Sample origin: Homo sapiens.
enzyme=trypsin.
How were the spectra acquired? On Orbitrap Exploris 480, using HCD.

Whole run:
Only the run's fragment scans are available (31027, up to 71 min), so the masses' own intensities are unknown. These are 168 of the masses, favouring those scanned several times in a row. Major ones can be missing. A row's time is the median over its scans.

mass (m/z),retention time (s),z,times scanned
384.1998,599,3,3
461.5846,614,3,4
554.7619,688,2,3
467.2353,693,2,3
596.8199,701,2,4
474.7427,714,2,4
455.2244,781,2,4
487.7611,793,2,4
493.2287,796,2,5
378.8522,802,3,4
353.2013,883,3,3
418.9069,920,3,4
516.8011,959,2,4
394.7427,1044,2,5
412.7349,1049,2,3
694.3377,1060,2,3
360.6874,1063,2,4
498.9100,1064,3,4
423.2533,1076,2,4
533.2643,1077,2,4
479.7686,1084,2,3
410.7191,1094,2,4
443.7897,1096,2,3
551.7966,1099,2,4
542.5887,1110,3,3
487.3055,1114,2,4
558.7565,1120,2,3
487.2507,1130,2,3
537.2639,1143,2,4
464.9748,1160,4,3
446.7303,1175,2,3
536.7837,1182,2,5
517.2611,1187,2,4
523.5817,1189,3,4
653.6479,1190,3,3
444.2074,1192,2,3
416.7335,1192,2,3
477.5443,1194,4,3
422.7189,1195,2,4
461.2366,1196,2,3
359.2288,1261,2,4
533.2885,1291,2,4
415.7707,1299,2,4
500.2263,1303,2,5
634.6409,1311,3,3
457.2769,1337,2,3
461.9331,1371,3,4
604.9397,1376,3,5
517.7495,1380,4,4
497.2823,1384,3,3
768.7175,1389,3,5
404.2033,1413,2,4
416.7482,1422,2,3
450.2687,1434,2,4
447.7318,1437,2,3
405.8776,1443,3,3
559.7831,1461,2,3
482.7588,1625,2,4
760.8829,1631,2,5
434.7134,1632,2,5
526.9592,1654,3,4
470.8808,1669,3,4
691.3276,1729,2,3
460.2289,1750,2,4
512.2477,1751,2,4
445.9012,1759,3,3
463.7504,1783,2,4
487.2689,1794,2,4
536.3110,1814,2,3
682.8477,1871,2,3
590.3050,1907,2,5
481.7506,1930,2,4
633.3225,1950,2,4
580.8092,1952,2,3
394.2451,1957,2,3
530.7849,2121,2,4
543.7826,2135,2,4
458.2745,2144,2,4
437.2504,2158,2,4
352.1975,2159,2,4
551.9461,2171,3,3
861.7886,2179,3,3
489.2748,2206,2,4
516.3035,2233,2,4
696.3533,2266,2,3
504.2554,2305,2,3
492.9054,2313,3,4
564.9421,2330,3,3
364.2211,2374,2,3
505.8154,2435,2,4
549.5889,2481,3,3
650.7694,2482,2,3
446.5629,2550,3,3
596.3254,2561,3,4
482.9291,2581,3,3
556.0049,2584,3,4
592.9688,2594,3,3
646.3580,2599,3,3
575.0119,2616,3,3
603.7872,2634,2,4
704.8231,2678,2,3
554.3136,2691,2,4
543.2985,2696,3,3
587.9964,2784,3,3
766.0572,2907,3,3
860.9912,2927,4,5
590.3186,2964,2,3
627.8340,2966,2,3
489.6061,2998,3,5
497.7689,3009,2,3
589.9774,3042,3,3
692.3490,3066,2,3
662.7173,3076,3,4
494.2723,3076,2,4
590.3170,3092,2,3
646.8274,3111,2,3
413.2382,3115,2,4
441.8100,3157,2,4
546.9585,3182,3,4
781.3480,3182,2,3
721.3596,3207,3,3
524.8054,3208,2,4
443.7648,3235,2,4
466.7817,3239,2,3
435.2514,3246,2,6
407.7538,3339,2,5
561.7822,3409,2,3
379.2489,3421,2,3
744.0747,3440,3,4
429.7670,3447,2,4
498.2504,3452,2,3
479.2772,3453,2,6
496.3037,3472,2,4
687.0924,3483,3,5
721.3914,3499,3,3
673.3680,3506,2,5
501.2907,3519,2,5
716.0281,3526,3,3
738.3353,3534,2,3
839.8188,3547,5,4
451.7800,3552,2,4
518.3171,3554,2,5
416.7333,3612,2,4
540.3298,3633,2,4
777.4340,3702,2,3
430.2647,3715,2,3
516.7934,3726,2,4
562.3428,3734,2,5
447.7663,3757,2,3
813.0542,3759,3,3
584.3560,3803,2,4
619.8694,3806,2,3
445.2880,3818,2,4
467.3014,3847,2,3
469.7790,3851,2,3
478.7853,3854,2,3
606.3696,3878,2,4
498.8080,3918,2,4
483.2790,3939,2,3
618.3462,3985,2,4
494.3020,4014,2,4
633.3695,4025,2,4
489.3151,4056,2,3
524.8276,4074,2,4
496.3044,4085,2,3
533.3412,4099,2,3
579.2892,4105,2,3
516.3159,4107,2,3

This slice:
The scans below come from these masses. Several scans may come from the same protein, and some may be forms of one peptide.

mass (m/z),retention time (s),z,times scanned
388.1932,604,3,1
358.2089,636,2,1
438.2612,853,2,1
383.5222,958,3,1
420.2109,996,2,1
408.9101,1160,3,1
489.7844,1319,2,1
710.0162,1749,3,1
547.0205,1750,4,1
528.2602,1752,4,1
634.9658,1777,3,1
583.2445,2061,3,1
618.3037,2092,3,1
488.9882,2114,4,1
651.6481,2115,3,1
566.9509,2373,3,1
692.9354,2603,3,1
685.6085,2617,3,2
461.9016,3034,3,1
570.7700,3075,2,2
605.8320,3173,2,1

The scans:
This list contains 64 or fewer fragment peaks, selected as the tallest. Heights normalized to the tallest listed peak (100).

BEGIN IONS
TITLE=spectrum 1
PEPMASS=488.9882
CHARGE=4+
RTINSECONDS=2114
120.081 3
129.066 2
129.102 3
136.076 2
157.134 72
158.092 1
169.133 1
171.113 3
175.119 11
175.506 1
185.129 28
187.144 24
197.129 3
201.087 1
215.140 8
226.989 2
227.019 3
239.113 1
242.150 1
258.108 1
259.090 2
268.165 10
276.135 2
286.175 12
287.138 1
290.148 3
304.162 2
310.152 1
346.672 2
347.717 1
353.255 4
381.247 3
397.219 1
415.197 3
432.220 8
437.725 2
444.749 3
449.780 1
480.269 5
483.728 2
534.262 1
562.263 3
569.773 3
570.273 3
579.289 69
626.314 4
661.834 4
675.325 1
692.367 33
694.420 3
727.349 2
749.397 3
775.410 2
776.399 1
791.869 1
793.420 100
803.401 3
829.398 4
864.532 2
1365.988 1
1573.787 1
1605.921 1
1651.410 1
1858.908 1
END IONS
Fragment matches: 120.081 is F immonium, 158.092 is y1-NH3+, 171.113 is b2+, 175.119 is y1+, 242.150 is b3+, 290.148 is y2+, 346.672 is y6++, 415.197 is y7++, 483.728 is y8++, 534.262 is y9++, 569.773 is y10++, 570.273 is y10++ isotope, 626.314 is y11++, 661.834 is y12++, 727.349 is y13++, 791.869 is y14++, 829.398 is y7+
Candidate peptides:
1. LGAEEMALATHHPSAFDR | 90%
From: BCL11 transcription factor A (BCL11A, Q9H165)

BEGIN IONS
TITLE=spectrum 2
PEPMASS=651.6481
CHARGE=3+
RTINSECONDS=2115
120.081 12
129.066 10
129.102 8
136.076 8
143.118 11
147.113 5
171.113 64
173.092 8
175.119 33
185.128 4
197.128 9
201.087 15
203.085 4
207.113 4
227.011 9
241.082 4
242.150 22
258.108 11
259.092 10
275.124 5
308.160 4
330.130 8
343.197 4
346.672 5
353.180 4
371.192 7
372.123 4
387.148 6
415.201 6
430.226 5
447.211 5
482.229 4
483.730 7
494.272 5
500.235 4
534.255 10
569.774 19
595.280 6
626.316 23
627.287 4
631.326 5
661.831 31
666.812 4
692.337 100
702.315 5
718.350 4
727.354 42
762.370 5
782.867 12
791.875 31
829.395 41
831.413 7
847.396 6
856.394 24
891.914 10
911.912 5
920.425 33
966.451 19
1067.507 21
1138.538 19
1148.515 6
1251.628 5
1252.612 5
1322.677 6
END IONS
The same neutral mass as scan 1, in a different charge state and at about the same time. The peaks in common include scan 1's y7++, y8++, y9++, y10++, y11++, y12++, y13++ and y14++.
Fragment matches: 120.081 is F immonium, 129.066 is int. GA, 143.118 is a2+, 171.113 is b2+, 173.092 is int. AT, 175.119 is y1+, 185.128 is int. AL, 201.087 is int. AE, 203.085 is int. MA, 241.082 is int. EE-H2O, 242.150 is b3+, 258.108 is int. GAE, 259.092 is int. EE, 275.124 is int. HH, 330.130 is int. AEE, 343.197 is a4+, 346.672 is y6++, 353.180 is b4-H2O+, 371.192 is b4+, 387.148 is int. GAEE, 415.201 is y7++, 447.211 is int. ATHH, 482.229 is b5-H2O+, 483.730 is y8++, 500.235 is b5+, 534.255 is y9++, 569.774 is y10++, 595.280 is y5+, 626.316 is y11++, 661.831 is y12++, 692.337 is y6+, 702.315 is b7+, 718.350 is y13-H2O++, 727.354 is y13++, 782.867 is y14-H2O++, 791.875 is y14++, 829.395 is y7+, 847.396 is y15-H2O++, 856.394 is y15++, 891.914 is y16++, 911.912 is y17-NH3++, 920.425 is y17++, 966.451 is y8+, 1067.507 is y9+, 1138.538 is y10+, 1251.628 is y11+
Candidate peptides:
1. LGAEEMALATHHPSAFDR | 99%
From: BCL11 transcription factor A (BCL11A, Q9H165)

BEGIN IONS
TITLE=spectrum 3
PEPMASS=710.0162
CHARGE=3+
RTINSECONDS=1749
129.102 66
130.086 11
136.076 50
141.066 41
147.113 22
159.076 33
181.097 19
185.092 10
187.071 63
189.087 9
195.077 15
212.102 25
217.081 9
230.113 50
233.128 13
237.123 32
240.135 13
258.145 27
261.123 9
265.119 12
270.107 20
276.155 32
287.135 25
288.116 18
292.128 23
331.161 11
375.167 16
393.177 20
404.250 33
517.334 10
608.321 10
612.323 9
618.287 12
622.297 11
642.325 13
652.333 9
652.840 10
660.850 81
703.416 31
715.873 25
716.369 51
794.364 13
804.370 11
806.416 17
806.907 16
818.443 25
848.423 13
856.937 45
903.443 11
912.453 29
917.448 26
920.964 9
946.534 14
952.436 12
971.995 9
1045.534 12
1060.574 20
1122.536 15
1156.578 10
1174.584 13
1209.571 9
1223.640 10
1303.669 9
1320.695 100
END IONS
Fragment matches: 129.102 is y1-H2O+, 130.086 is y1-NH3+, 136.076 is Y immonium, 147.113 is y1+, 159.076 is a2+, 187.071 is b2+, 189.087 is int. DT-CO, 212.102 is int. TQ-H2O, 217.081 is int. DT, 230.113 is int. TQ, 233.128 is int. PY-CO, 237.123 is int. TY-CO, 258.145 is y2-H2O+, 261.123 is int. PY, 265.119 is int. TY, 270.107 is b3-H2O+, 276.155 is y2+, 288.116 is b3+, 292.128 is int. YQ, 331.161 is int. TQT, 375.167 is int. PYN, 393.177 is int. QTY, 404.250 is y3+, 517.334 is y4+, 612.323 is y9++, 618.287 is int. PYNKD, 652.333 is y10-NH3++, 652.840 is y10-NH3++ isotope, 660.850 is y10++, 703.416 is y5+, 715.873 is y11-H2O++, 716.369 is y11-NH3++, 804.370 is int. PYNKDW, 806.416 is y12++, 818.443 is y6+, 848.423 is y13-NH3++, 856.937 is y13++, 912.453 is y14-NH3++, 920.964 is y14++, 946.534 is y7+, 1060.574 is y8+, 1223.640 is y9+, 1303.669 is y10-NH3+, 1320.695 is y10+
Candidate peptides:
1. ADTQTYQPYNKDWIKEK | 99%
From: Enhancer of rudimentary homolog (ERH, P84090)

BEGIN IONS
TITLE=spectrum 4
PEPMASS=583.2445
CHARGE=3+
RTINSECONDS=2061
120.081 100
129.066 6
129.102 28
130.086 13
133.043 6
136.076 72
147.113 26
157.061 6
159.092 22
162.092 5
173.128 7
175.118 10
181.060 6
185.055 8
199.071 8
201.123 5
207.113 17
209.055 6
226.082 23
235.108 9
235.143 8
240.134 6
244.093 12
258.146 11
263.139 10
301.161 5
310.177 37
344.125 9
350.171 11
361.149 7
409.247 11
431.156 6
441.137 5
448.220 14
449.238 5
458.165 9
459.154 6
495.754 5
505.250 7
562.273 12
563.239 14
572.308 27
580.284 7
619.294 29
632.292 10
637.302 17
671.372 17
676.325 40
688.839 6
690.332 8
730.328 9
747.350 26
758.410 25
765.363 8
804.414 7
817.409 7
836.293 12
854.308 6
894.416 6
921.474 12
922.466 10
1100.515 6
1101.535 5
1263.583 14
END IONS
Fragment matches: no ion series assigned
Candidate peptides: no peptide assigned

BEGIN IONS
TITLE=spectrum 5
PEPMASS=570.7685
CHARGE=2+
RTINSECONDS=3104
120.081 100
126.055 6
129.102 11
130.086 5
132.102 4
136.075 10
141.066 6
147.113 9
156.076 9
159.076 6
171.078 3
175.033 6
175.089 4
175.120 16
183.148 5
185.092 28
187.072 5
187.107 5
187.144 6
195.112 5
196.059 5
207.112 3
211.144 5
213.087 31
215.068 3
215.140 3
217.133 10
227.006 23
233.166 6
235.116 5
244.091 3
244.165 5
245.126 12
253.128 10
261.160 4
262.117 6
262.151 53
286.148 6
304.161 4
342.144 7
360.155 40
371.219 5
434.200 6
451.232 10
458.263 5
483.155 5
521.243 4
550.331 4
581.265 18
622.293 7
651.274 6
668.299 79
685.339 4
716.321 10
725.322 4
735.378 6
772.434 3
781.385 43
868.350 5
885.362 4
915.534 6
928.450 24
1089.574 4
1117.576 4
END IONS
Fragment matches: 120.081 is F immonium, 175.120 is y1+, 185.092 is a2+, 213.087 is b2+, 233.166 is int. FL-CO, 245.126 is y2-NH3+, 261.160 is int. FL, 262.151 is y2+, 342.144 is b3-H2O+, 360.155 is b3+, 434.200 is y4+, 581.265 is y5+, 651.274 is y6-NH3+, 668.299 is y6+, 781.385 is y7+, 928.450 is y8+
Candidate peptides:
1. DPFLSFGDSR | 99%
From: BCL11 transcription factor A (BCL11A, Q9H165)

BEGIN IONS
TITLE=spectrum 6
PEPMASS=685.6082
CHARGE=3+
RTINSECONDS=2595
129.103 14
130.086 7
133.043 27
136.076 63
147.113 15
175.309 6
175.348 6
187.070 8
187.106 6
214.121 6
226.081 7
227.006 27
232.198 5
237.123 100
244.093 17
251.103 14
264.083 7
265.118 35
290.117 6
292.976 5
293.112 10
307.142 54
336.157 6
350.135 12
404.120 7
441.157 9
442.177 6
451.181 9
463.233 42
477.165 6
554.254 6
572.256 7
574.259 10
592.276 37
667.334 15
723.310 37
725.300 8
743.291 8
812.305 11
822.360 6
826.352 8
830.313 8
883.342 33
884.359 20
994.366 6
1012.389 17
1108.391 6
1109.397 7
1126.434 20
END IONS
Fragment matches: 129.103 is y1-H2O+, 130.086 is y1-NH3+, 133.043 is C(cam) immonium, 136.076 is Y immonium, 147.113 is y1+, 187.070 is int. AD, 187.106 is int. SV, 214.121 is int. VN, 226.081 is int. NE-H2O, 237.123 is a2+, 244.093 is int. NE, 265.118 is b2+, 290.117 is y2-NH3+, 293.112 is int. YE, 307.142 is y2+, 336.157 is b3+, 350.135 is int. YAD, 442.177 is y7++, 451.181 is b4+, 463.233 is y4+, 574.259 is y5-H2O+, 592.276 is y5+, 723.310 is y6+, 743.291 is b6+, 812.305 is b7-H2O+, 830.313 is b7+, 883.342 is y7+, 1012.389 is y8+, 1109.397 is y9-NH3+, 1126.434 is y9+
Candidate peptides:
1. TYADYESVNEC[+57.0215]MEGVC[+57.0215]K | 99%
From: Enhancer of rudimentary homolog (ERH, P84090)

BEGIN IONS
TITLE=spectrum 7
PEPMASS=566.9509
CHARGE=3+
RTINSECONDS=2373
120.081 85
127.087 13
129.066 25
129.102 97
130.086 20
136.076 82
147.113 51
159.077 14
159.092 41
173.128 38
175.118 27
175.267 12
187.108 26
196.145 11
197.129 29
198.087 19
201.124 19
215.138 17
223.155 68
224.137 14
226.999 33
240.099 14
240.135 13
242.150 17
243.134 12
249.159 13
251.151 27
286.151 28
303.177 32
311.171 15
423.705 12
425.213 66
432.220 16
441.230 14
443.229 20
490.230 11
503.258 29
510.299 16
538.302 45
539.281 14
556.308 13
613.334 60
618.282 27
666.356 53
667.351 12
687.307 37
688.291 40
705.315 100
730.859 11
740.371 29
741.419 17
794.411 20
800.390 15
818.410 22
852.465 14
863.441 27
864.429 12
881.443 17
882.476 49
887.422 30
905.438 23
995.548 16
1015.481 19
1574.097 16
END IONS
Fragment matches: no ion series assigned
Candidate peptides: none found

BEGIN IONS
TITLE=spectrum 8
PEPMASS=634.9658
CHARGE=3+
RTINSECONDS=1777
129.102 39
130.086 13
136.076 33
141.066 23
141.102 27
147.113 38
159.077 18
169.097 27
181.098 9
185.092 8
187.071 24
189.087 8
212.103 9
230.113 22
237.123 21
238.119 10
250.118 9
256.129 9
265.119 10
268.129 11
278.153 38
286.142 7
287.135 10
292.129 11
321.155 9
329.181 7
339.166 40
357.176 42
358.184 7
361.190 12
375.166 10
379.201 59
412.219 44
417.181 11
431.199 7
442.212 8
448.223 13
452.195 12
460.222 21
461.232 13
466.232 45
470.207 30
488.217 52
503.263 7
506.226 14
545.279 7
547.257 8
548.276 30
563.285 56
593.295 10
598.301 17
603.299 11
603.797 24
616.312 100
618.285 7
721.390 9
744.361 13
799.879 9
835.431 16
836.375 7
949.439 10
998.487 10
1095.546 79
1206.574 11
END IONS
Compared with scan 3, the neutral mass is about 225.15 Da lighter. Recurring here: scan 3's b2+ and y1+. Shifted by that mass: that scan's y6+ to 593.295 (y4+ here), y7+ to 721.390 (y5+ here), y8+ to 835.431 (y6+ here), y9+ to 998.487 (y7+ here), y10+ to 1095.546 (y8+ here).
Fragment matches: 129.102 is y1-H2O+, 130.086 is y1-NH3+, 136.076 is Y immonium, 147.113 is y1+, 159.077 is a2+, 187.071 is b2+, 375.166 is int. PYN, 503.263 is int. PYNK, 548.276 is y8++, 593.295 is y4+, 603.299 is y9-H2O++, 603.797 is y9-NH3++, 618.285 is int. PYNKD, 721.390 is y5+, 744.361 is y11++, 799.879 is y12-NH3++, 835.431 is y6+, 998.487 is y7+, 1095.546 is y8+, 1206.574 is y9-NH3+
Candidate peptides:
1. ADTQTYQPYNKDW[+31.9898]IK | 85%
From: Enhancer of rudimentary homolog (ERH, P84090)

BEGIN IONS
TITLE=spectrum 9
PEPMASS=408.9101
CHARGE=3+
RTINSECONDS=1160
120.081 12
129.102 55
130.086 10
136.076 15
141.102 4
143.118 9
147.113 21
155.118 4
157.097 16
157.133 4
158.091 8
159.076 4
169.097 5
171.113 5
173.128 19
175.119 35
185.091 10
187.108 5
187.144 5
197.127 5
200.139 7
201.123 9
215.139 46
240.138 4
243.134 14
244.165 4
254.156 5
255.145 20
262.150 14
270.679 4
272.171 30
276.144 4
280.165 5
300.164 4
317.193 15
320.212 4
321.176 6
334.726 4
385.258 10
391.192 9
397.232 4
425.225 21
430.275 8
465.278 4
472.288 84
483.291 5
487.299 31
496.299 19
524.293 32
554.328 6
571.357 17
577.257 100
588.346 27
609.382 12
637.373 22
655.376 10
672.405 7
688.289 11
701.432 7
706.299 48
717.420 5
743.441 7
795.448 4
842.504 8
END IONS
Fragment matches: 158.091 is y1-NH3+, 175.119 is y1+, 300.164 is y3-NH3+, 317.193 is y3+, 397.232 is a4+, 425.225 is b4+, 430.275 is y4+, 487.299 is y5+, 496.299 is a5+, 524.293 is b5+, 588.346 is y6+, 609.382 is a6+, 637.373 is b6+, 701.432 is y7+, 795.448 is b8+
Candidate peptides:
1. RPNGVITGLAAR | 99%
From: UAP56-interacting factor (FYTTD1, Q96QD9)

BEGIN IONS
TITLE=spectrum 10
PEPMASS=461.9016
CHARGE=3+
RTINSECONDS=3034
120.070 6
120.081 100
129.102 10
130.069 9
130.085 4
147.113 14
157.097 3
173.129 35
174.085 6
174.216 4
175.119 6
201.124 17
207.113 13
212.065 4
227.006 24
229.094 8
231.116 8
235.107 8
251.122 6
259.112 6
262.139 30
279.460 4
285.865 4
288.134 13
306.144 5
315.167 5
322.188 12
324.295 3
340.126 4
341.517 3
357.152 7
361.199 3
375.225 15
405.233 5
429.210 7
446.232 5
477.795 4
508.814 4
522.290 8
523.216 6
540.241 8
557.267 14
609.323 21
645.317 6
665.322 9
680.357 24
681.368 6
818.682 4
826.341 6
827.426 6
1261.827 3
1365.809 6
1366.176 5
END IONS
Fragment matches: 120.081 is F immonium, 129.102 is y1-H2O+, 130.085 is y1-NH3+, 147.113 is y1+, 173.129 is a2+, 201.124 is b2+, 207.113 is int. SF-CO, 229.094 is int. NN, 235.107 is int. SF, 262.139 is y2+, 288.134 is int. FAS-H2O, 306.144 is int. FAS, 315.167 is b3+, 357.152 is int. NNQ, 375.225 is y3+, 429.210 is b4+, 522.290 is y4+, 540.241 is b5-NH3+, 557.267 is b5+, 609.323 is y5+, 680.357 is y6+, 827.426 is y7+
Candidate peptides:
1. SLNNQFASFIDK | 99%
From: Keratin, type II cytoskeletal 1 (KRT1, P04264) (or a close relative)

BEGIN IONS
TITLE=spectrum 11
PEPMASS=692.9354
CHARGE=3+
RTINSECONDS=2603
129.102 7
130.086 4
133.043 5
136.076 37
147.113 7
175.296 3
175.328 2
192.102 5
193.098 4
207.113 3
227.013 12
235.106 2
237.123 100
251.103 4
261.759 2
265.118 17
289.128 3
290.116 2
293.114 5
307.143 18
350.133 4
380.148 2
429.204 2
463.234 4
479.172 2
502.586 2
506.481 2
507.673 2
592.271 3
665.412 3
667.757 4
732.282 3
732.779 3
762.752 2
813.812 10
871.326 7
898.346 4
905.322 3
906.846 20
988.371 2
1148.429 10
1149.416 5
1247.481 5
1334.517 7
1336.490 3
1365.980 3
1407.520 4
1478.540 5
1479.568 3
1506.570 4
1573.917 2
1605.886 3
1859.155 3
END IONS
Compared with scan 6, the neutral mass is about 21.98 Da heavier. The peaks in common include scan 6's b2+, y1+, y2+ and y4+. Moved by the same mass: that scan's y7+ to 905.322.
Fragment matches: 129.102 is y1-H2O+, 130.086 is y1-NH3+, 133.043 is C(cam) immonium, 136.076 is Y immonium, 147.113 is y1+, 207.113 is int. YA-CO, 235.106 is int. YA, 237.123 is a2+, 265.118 is b2+, 290.116 is y2-NH3+, 293.114 is int. YE, 307.143 is y2+, 350.133 is int. YAD, 380.148 is int. YES, 463.234 is y4+, 667.757 is y11++, 732.282 is y12++, 732.779 is y12++ isotope, 813.812 is y13++, 871.326 is y14++, 905.322 is y7+, 906.846 is y15++, 988.371 is y16++, 1247.481 is y10+, 1334.517 is y11+
Candidate peptides:
1. TYADYESVNEC[+57.0215]MEGVC[+57.0215]K plus a sodium ion in place of a proton (+21.982 Da), site not determined | 90%
From: Enhancer of rudimentary homolog (ERH, P84090)

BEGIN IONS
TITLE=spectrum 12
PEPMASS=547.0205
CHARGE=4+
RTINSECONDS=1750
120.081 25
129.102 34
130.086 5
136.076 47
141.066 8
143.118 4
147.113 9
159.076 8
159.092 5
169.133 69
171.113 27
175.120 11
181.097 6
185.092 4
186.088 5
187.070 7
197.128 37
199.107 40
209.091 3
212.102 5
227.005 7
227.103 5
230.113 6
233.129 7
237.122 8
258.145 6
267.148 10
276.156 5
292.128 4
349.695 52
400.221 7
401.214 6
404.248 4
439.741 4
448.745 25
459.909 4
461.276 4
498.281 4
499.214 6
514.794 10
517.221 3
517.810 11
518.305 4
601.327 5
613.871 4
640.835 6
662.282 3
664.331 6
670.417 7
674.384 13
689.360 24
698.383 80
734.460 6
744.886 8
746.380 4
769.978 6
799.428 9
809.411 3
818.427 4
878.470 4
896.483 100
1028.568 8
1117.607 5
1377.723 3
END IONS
Against scan 3, this peptide measures about 57.03 Da heavier. Recurring here: that scan's b2+, y1+, y2+, y3+ and y6+. Shifted by that mass, divided by the ion's charge: that scan's y8+ to 1117.607, y9++ to 640.835, y10+ to 1377.723, y10++ to 689.360.
Fragment matches: 129.102 is y1-H2O+, 130.086 is y1-NH3+, 136.076 is Y immonium, 147.113 is y1+, 159.076 is a2+, 159.092 is W immonium, 187.070 is b2+, 258.145 is y2-H2O+, 276.156 is y2+, 401.214 is y6-NH3++, 404.248 is y3+, 459.909 is y10+++, 499.214 is b5-H2O+, 517.221 is b5+, 640.835 is y9++, 662.282 is b6-H2O+, 689.360 is y10++, 744.886 is y11-NH3++, 818.427 is y6+, 1117.607 is y8+, 1377.723 is y10+
Candidate peptides:
1. ADTQTYQPYNK[+57.0215]DWIKEK | 70%
From: Enhancer of rudimentary homolog (ERH, P84090), if the peptide is right

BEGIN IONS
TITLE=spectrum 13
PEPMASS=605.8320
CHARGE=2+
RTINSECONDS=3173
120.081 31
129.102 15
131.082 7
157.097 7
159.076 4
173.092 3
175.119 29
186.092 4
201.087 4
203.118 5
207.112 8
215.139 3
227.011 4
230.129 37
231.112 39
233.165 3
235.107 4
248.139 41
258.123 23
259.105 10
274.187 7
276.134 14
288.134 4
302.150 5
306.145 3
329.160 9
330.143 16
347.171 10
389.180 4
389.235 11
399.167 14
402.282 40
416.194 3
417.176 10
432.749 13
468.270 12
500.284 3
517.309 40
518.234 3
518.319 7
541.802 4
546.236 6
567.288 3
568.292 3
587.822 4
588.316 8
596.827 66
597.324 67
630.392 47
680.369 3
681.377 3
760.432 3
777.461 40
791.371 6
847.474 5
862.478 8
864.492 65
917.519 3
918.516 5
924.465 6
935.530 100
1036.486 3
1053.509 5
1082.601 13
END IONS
Fragment matches: 120.081 is F immonium, 131.082 is int. AS-CO, 159.076 is int. AS, 175.119 is y1+, 207.112 is int. SF-CO, 235.107 is int. SF, 248.139 is a2+, 258.123 is b2-H2O+, 259.105 is b2-NH3+, 274.187 is y2+, 276.134 is b2+, 288.134 is int. FAS-H2O, 306.145 is int. FAS, 329.160 is b3-H2O+, 330.143 is b3-NH3+, 347.171 is b3+, 389.235 is y6++, 402.282 is y3+, 416.194 is b4-H2O+, 417.176 is b4-NH3+, 432.749 is y7++, 468.270 is y8++, 500.284 is y4-NH3+, 517.309 is y4+, 541.802 is y9++, 596.827 is precursor-H2O++, 597.324 is precursor-NH3++, 630.392 is y5+, 760.432 is y6-NH3+, 777.461 is y6+, 791.371 is b7-H2O+, 847.474 is y7-NH3+, 864.492 is y7+, 917.519 is y8-H2O+, 935.530 is y8+, 1082.601 is y9+
Candidate peptides:
1. QFASFIDKVR | 99%
From: Keratin, type II cytoskeletal 1 (KRT1, P04264) (or a close relative)

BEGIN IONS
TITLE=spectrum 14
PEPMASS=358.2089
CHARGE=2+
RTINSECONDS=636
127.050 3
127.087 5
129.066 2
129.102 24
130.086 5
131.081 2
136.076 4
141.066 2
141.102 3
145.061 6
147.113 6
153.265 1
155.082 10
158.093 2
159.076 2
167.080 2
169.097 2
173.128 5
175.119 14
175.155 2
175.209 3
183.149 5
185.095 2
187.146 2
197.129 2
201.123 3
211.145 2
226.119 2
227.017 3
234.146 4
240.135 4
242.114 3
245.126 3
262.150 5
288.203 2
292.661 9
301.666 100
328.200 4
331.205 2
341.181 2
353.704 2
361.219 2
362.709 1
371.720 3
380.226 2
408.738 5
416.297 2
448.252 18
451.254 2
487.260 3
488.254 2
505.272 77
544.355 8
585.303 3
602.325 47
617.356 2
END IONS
Fragment matches: 127.050 is int. GS-H2O, 127.087 is int. PG-CO, 145.061 is int. GS, 155.082 is int. PG, 158.093 is y1-NH3+, 175.119 is y1+, 183.149 is a2+, 211.145 is b2+, 242.114 is int. PGS, 245.126 is y2-NH3+, 262.150 is y2+, 292.661 is y6-H2O++, 301.666 is y6++, 341.181 is int. PGSV, 361.219 is y3+, 448.252 is y4+, 487.260 is y5-H2O+, 505.272 is y5+, 585.303 is y6-NH3+, 602.325 is y6+
Candidate peptides:
1. IPGSVSR | 99%
From: BCL11 transcription factor A (BCL11A, Q9H165)

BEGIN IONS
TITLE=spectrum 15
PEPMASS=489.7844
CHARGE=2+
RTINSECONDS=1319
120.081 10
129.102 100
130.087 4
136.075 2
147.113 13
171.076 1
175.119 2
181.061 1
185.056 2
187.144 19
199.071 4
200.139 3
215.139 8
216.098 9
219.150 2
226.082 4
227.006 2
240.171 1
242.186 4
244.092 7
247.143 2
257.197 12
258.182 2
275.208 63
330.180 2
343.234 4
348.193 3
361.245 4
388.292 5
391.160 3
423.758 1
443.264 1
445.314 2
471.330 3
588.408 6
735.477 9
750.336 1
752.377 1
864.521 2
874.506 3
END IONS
Fragment matches: 120.081 is F immonium, 129.102 is y1-H2O+, 130.087 is y1-NH3+, 147.113 is y1+, 187.144 is int. TL-CO, 215.139 is int. TL, 216.098 is a2+, 219.150 is int. FV-CO, 226.082 is b2-H2O+, 242.186 is int. LK, 244.092 is b2+, 247.143 is int. FV, 257.197 is y2-H2O+, 258.182 is y2-NH3+, 275.208 is y2+, 330.180 is int. FVT-H2O, 343.234 is int. TLK, 348.193 is int. FVT, 388.292 is y3+, 391.160 is b3+, 423.758 is y7-H2O++, 471.330 is y4-H2O+, 588.408 is y5+, 735.477 is y6+, 864.521 is y7+
Candidate peptides:
1. NEFVTLKK | 50%
2. NEFVTIKK | 50%
The sequence fits with Ile and with Leu.
From: Keratin, type II cytoskeletal 1 (KRT1, P04264) (or a close relative)

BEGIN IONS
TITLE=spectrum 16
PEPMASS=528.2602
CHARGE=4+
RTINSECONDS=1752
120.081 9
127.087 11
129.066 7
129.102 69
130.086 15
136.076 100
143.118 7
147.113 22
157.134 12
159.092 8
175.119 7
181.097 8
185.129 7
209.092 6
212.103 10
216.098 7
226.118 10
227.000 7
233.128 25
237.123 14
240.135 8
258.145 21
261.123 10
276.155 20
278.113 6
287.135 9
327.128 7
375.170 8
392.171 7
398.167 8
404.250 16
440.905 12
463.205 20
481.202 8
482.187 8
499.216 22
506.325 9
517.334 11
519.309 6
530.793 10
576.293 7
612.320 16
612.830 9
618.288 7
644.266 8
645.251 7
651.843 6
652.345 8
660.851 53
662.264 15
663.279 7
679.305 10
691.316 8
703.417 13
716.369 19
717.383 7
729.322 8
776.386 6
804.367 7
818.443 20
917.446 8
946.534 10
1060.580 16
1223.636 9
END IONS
Fragment matches: 129.102 is y1-H2O+, 130.086 is y1-NH3+, 136.076 is Y immonium, 147.113 is y1+, 159.092 is W immonium, 212.103 is int. T[-18.0106]Q, 226.118 is int. QP, 233.128 is int. PY-CO, 258.145 is y2-H2O+, 261.123 is int. PY, 276.155 is y2+, 278.113 is int. YN, 327.128 is int. DT[-18.0106]Q, 398.167 is b4+, 404.250 is y3+, 440.905 is y10+++, 481.202 is b5-H2O+, 482.187 is b5-NH3+, 499.216 is b5+, 517.334 is y4+, 530.793 is y8++, 612.320 is y9++, 618.288 is int. PYNKD, 644.266 is b6-H2O+, 645.251 is b6-NH3+, 651.843 is y10-H2O++, 652.345 is y10-H2O++ isotope, 660.851 is y10++, 703.417 is y5+, 716.369 is y11-NH3++, 804.367 is int. PYNKDW, 818.443 is y6+, 946.534 is y7+, 1060.580 is y8+, 1223.636 is y9+
Candidate peptides:
1. ADT[-18.0106]QTYQPYNKDWIKEK | 40%
2. ADTQT[-18.0106]YQPYNKDWIKEK | 35%
3. AD[-18.0106]TQTYQPYNKDWIKEK | 15%
Same sequence; the site is what is uncertain.
From: Enhancer of rudimentary homolog (ERH, P84090)

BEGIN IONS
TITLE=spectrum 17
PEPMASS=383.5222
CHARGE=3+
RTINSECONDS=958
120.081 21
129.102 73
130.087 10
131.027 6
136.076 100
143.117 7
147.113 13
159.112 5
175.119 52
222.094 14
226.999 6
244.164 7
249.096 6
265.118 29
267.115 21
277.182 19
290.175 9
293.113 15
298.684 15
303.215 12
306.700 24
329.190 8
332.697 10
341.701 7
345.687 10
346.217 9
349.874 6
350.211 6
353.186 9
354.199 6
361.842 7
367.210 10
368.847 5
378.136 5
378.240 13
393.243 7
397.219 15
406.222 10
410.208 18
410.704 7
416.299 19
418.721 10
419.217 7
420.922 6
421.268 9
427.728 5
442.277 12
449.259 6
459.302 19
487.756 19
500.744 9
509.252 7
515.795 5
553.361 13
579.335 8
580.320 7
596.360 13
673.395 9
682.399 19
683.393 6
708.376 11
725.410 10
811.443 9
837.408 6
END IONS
Fragment matches: no ion series assigned
Candidate peptides: none found

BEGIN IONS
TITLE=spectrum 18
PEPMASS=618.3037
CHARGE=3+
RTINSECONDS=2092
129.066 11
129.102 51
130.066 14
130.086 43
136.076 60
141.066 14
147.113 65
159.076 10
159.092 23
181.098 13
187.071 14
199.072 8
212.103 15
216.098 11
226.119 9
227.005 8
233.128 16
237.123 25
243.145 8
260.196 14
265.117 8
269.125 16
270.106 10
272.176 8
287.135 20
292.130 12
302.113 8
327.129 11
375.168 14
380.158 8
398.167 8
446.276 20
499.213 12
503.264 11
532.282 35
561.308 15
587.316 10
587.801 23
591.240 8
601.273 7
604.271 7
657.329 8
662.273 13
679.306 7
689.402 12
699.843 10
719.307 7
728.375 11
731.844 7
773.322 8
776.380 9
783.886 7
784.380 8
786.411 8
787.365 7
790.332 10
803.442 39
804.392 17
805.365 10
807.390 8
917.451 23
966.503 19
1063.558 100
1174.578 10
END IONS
Fragment matches: 129.102 is y1-H2O+, 130.086 is y1-NH3+, 136.076 is Y immonium, 147.113 is y1+, 159.076 is a2+, 159.092 is W immonium, 187.071 is b2+, 199.072 is int. DT[-18.0106], 212.103 is int. T[-18.0106]Q, 226.119 is int. QP, 237.123 is int. TY-CO, 243.145 is int. NK, 260.196 is y2+, 265.117 is int. TY, 270.106 is b3+, 292.130 is int. YQ, 302.113 is int. DW, 327.129 is int. DT[-18.0106]Q, 375.168 is int. PYN, 380.158 is b4-H2O+, 398.167 is b4+, 446.276 is y3+, 499.213 is b5+, 503.264 is int. PYNK, 532.282 is y8++, 561.308 is y4+, 587.801 is y9-NH3++, 662.273 is b6+, 689.402 is y5+, 783.886 is y12-NH3++, 786.411 is y6-NH3+, 790.332 is b7+, 803.442 is y6+, 966.503 is y7+, 1063.558 is y8+, 1174.578 is y9-NH3+
Candidate peptides:
1. ADT[-18.0106]QTYQPYNKDWIK | 80%
2. ADTQT[-18.0106]YQPYNKDWIK | 5%
Same sequence; the site is what is uncertain.
From: Enhancer of rudimentary homolog (ERH, P84090)

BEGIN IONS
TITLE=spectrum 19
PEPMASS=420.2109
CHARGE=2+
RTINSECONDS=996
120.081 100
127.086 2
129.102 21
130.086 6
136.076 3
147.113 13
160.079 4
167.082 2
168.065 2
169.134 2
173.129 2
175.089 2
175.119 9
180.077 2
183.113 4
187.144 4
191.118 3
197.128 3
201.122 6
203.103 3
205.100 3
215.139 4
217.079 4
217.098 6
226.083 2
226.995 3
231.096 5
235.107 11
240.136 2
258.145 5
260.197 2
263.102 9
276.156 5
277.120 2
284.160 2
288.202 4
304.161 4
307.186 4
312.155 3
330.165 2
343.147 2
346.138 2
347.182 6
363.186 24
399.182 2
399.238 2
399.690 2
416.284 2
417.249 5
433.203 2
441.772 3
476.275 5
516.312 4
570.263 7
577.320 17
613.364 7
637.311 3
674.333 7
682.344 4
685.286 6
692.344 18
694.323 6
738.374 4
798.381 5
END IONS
Fragment matches: 120.081 is F immonium, 129.102 is y1-H2O+, 130.086 is y1-NH3+, 147.113 is y1+, 173.129 is int. IS-CO, 183.113 is int. IS-H2O, 187.144 is int. TI-CO, 197.128 is int. TI-H2O, 201.122 is int. IS, 215.139 is int. TI, 235.107 is a2+, 258.145 is y2-H2O+, 263.102 is b2+, 276.156 is y2+, 312.155 is int. DTI-H2O, 330.165 is int. DTI, 346.138 is b3-H2O+, 363.186 is y3+, 476.275 is y4+, 577.320 is y5+, 674.333 is y6-H2O+, 692.344 is y6+
Candidate peptides:
1. FDTISEK | 95%
From: Antithrombin-III (SERPINC1, P41361, Bos taurus), a common contaminant

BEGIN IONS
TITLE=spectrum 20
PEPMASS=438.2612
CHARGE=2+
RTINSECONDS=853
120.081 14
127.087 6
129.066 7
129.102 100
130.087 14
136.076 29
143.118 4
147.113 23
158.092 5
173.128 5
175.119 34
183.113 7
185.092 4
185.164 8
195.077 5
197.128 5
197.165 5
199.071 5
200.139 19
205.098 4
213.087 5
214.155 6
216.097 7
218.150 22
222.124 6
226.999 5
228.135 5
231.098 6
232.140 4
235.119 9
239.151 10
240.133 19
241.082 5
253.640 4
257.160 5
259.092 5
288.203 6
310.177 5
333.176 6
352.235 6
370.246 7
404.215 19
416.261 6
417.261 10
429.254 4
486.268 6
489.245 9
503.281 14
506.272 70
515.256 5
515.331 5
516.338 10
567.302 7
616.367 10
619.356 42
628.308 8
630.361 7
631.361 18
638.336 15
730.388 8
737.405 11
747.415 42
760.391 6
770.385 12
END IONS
Fragment matches: 120.081 is F immonium, 158.092 is y1-NH3+, 175.119 is y1+, 239.151 is b2-H2O+, 240.133 is b2-NH3+, 253.640 is y4++, 257.160 is b2+, 352.235 is b3-H2O+, 370.246 is b3+, 429.254 is precursor-H2O++, 489.245 is y4-NH3+, 506.272 is y4+, 619.356 is y5+, 730.388 is y6-NH3+, 747.415 is y6+
Candidate peptides:
1. KQIPSFR | 90%
From: Nucleolar complex protein 3 homolog (NOC3L, Q8WTT2)

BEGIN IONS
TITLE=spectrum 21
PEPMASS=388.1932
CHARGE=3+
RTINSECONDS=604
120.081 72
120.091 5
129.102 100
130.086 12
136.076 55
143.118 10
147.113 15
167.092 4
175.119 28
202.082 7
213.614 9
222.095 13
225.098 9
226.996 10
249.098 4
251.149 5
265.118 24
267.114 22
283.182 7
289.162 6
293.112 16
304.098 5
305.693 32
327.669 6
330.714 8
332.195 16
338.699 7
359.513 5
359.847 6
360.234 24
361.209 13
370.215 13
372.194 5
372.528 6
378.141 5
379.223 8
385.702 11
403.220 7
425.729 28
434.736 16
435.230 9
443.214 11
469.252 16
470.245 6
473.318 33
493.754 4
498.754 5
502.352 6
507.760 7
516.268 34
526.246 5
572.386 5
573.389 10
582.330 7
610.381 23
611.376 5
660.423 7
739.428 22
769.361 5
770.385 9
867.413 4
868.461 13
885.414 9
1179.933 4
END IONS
Fragment matches: 136.076 is Y immonium, 175.119 is y1+, 267.114 is a2+, 305.693 is y4++, 360.234 is y2+, 361.209 is y5-H2O++, 370.215 is y5++, 425.729 is y6-H2O++, 434.736 is y6++, 473.318 is y3+, 507.760 is y7-NH3++, 516.268 is y7++, 610.381 is y4+, 739.428 is y5+, 868.461 is y6+
Candidate peptides:
1. MYEEHLK[+57.0215]R | 90%
From: Enhancer of rudimentary homolog (ERH, P84090)

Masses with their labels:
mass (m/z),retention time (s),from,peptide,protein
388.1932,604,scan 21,MYEEHLK[+57.0215]R,ERH
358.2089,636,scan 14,IPGSVSR,BCL11A
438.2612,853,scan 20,KQIPSFR,NOC3L
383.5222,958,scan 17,no label,-
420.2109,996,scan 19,FDTISEK,"SERPINC1 of Bos taurus, a contaminant"
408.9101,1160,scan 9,RPNGVITGLAAR,FYTTD1
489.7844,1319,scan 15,NEFVTLKK (I or L uncertain),KRT1 (or a close relative)
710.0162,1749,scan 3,ADTQTYQPYNKDWIKEK,ERH
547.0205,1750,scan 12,ADTQTYQPYNK[+57.0215]DWIKEK (uncertain),"ERH, if the peptide is right"
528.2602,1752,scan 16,ADT[-18.0106]QTYQPYNKDWIKEK (site uncertain),ERH
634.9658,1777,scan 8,ADTQTYQPYNKDW[+31.9898]IK,ERH
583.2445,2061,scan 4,no label,-
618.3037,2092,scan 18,ADT[-18.0106]QTYQPYNKDWIK (site uncertain),ERH
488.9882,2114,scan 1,LGAEEMALATHHPSAFDR,BCL11A
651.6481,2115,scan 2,LGAEEMALATHHPSAFDR,BCL11A
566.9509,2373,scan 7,no label,-
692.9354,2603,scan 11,TYADYESVNEC[+57.0215]MEGVC[+57.0215]K with a sodium ion in place of a proton (+21.982 Da) (unlocalised),ERH
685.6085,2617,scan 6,TYADYESVNEC[+57.0215]MEGVC[+57.0215]K,ERH
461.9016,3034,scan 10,SLNNQFASFIDK,KRT1 (or a close relative)
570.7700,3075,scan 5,DPFLSFGDSR,BCL11A
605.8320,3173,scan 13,QFASFIDKVR,KRT1 (or a close relative)

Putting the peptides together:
- Scans 1, 2, 5 and 14: 3 peptides of BCL11 transcription factor A (BCL11A, Q9H165). These scans cover residues 243-249, 282-299 and 671-680 of its 835 residues.
- Scans 3, 6, 8, 11, 16, 18 and 21: 4 peptides of Enhancer of rudimentary homolog (ERH, P84090). These scans cover residues 18-42 and 74-90 of its 104 residues. Scan 12 may belong here too.
- Scans 10, 13 and 15: 3 peptides of Keratin, type II cytoskeletal 1 (KRT1, P04264). These scans cover residues 186-199 and 282-289 of its 644 residues. 2 of the peptides could also come from a close relative.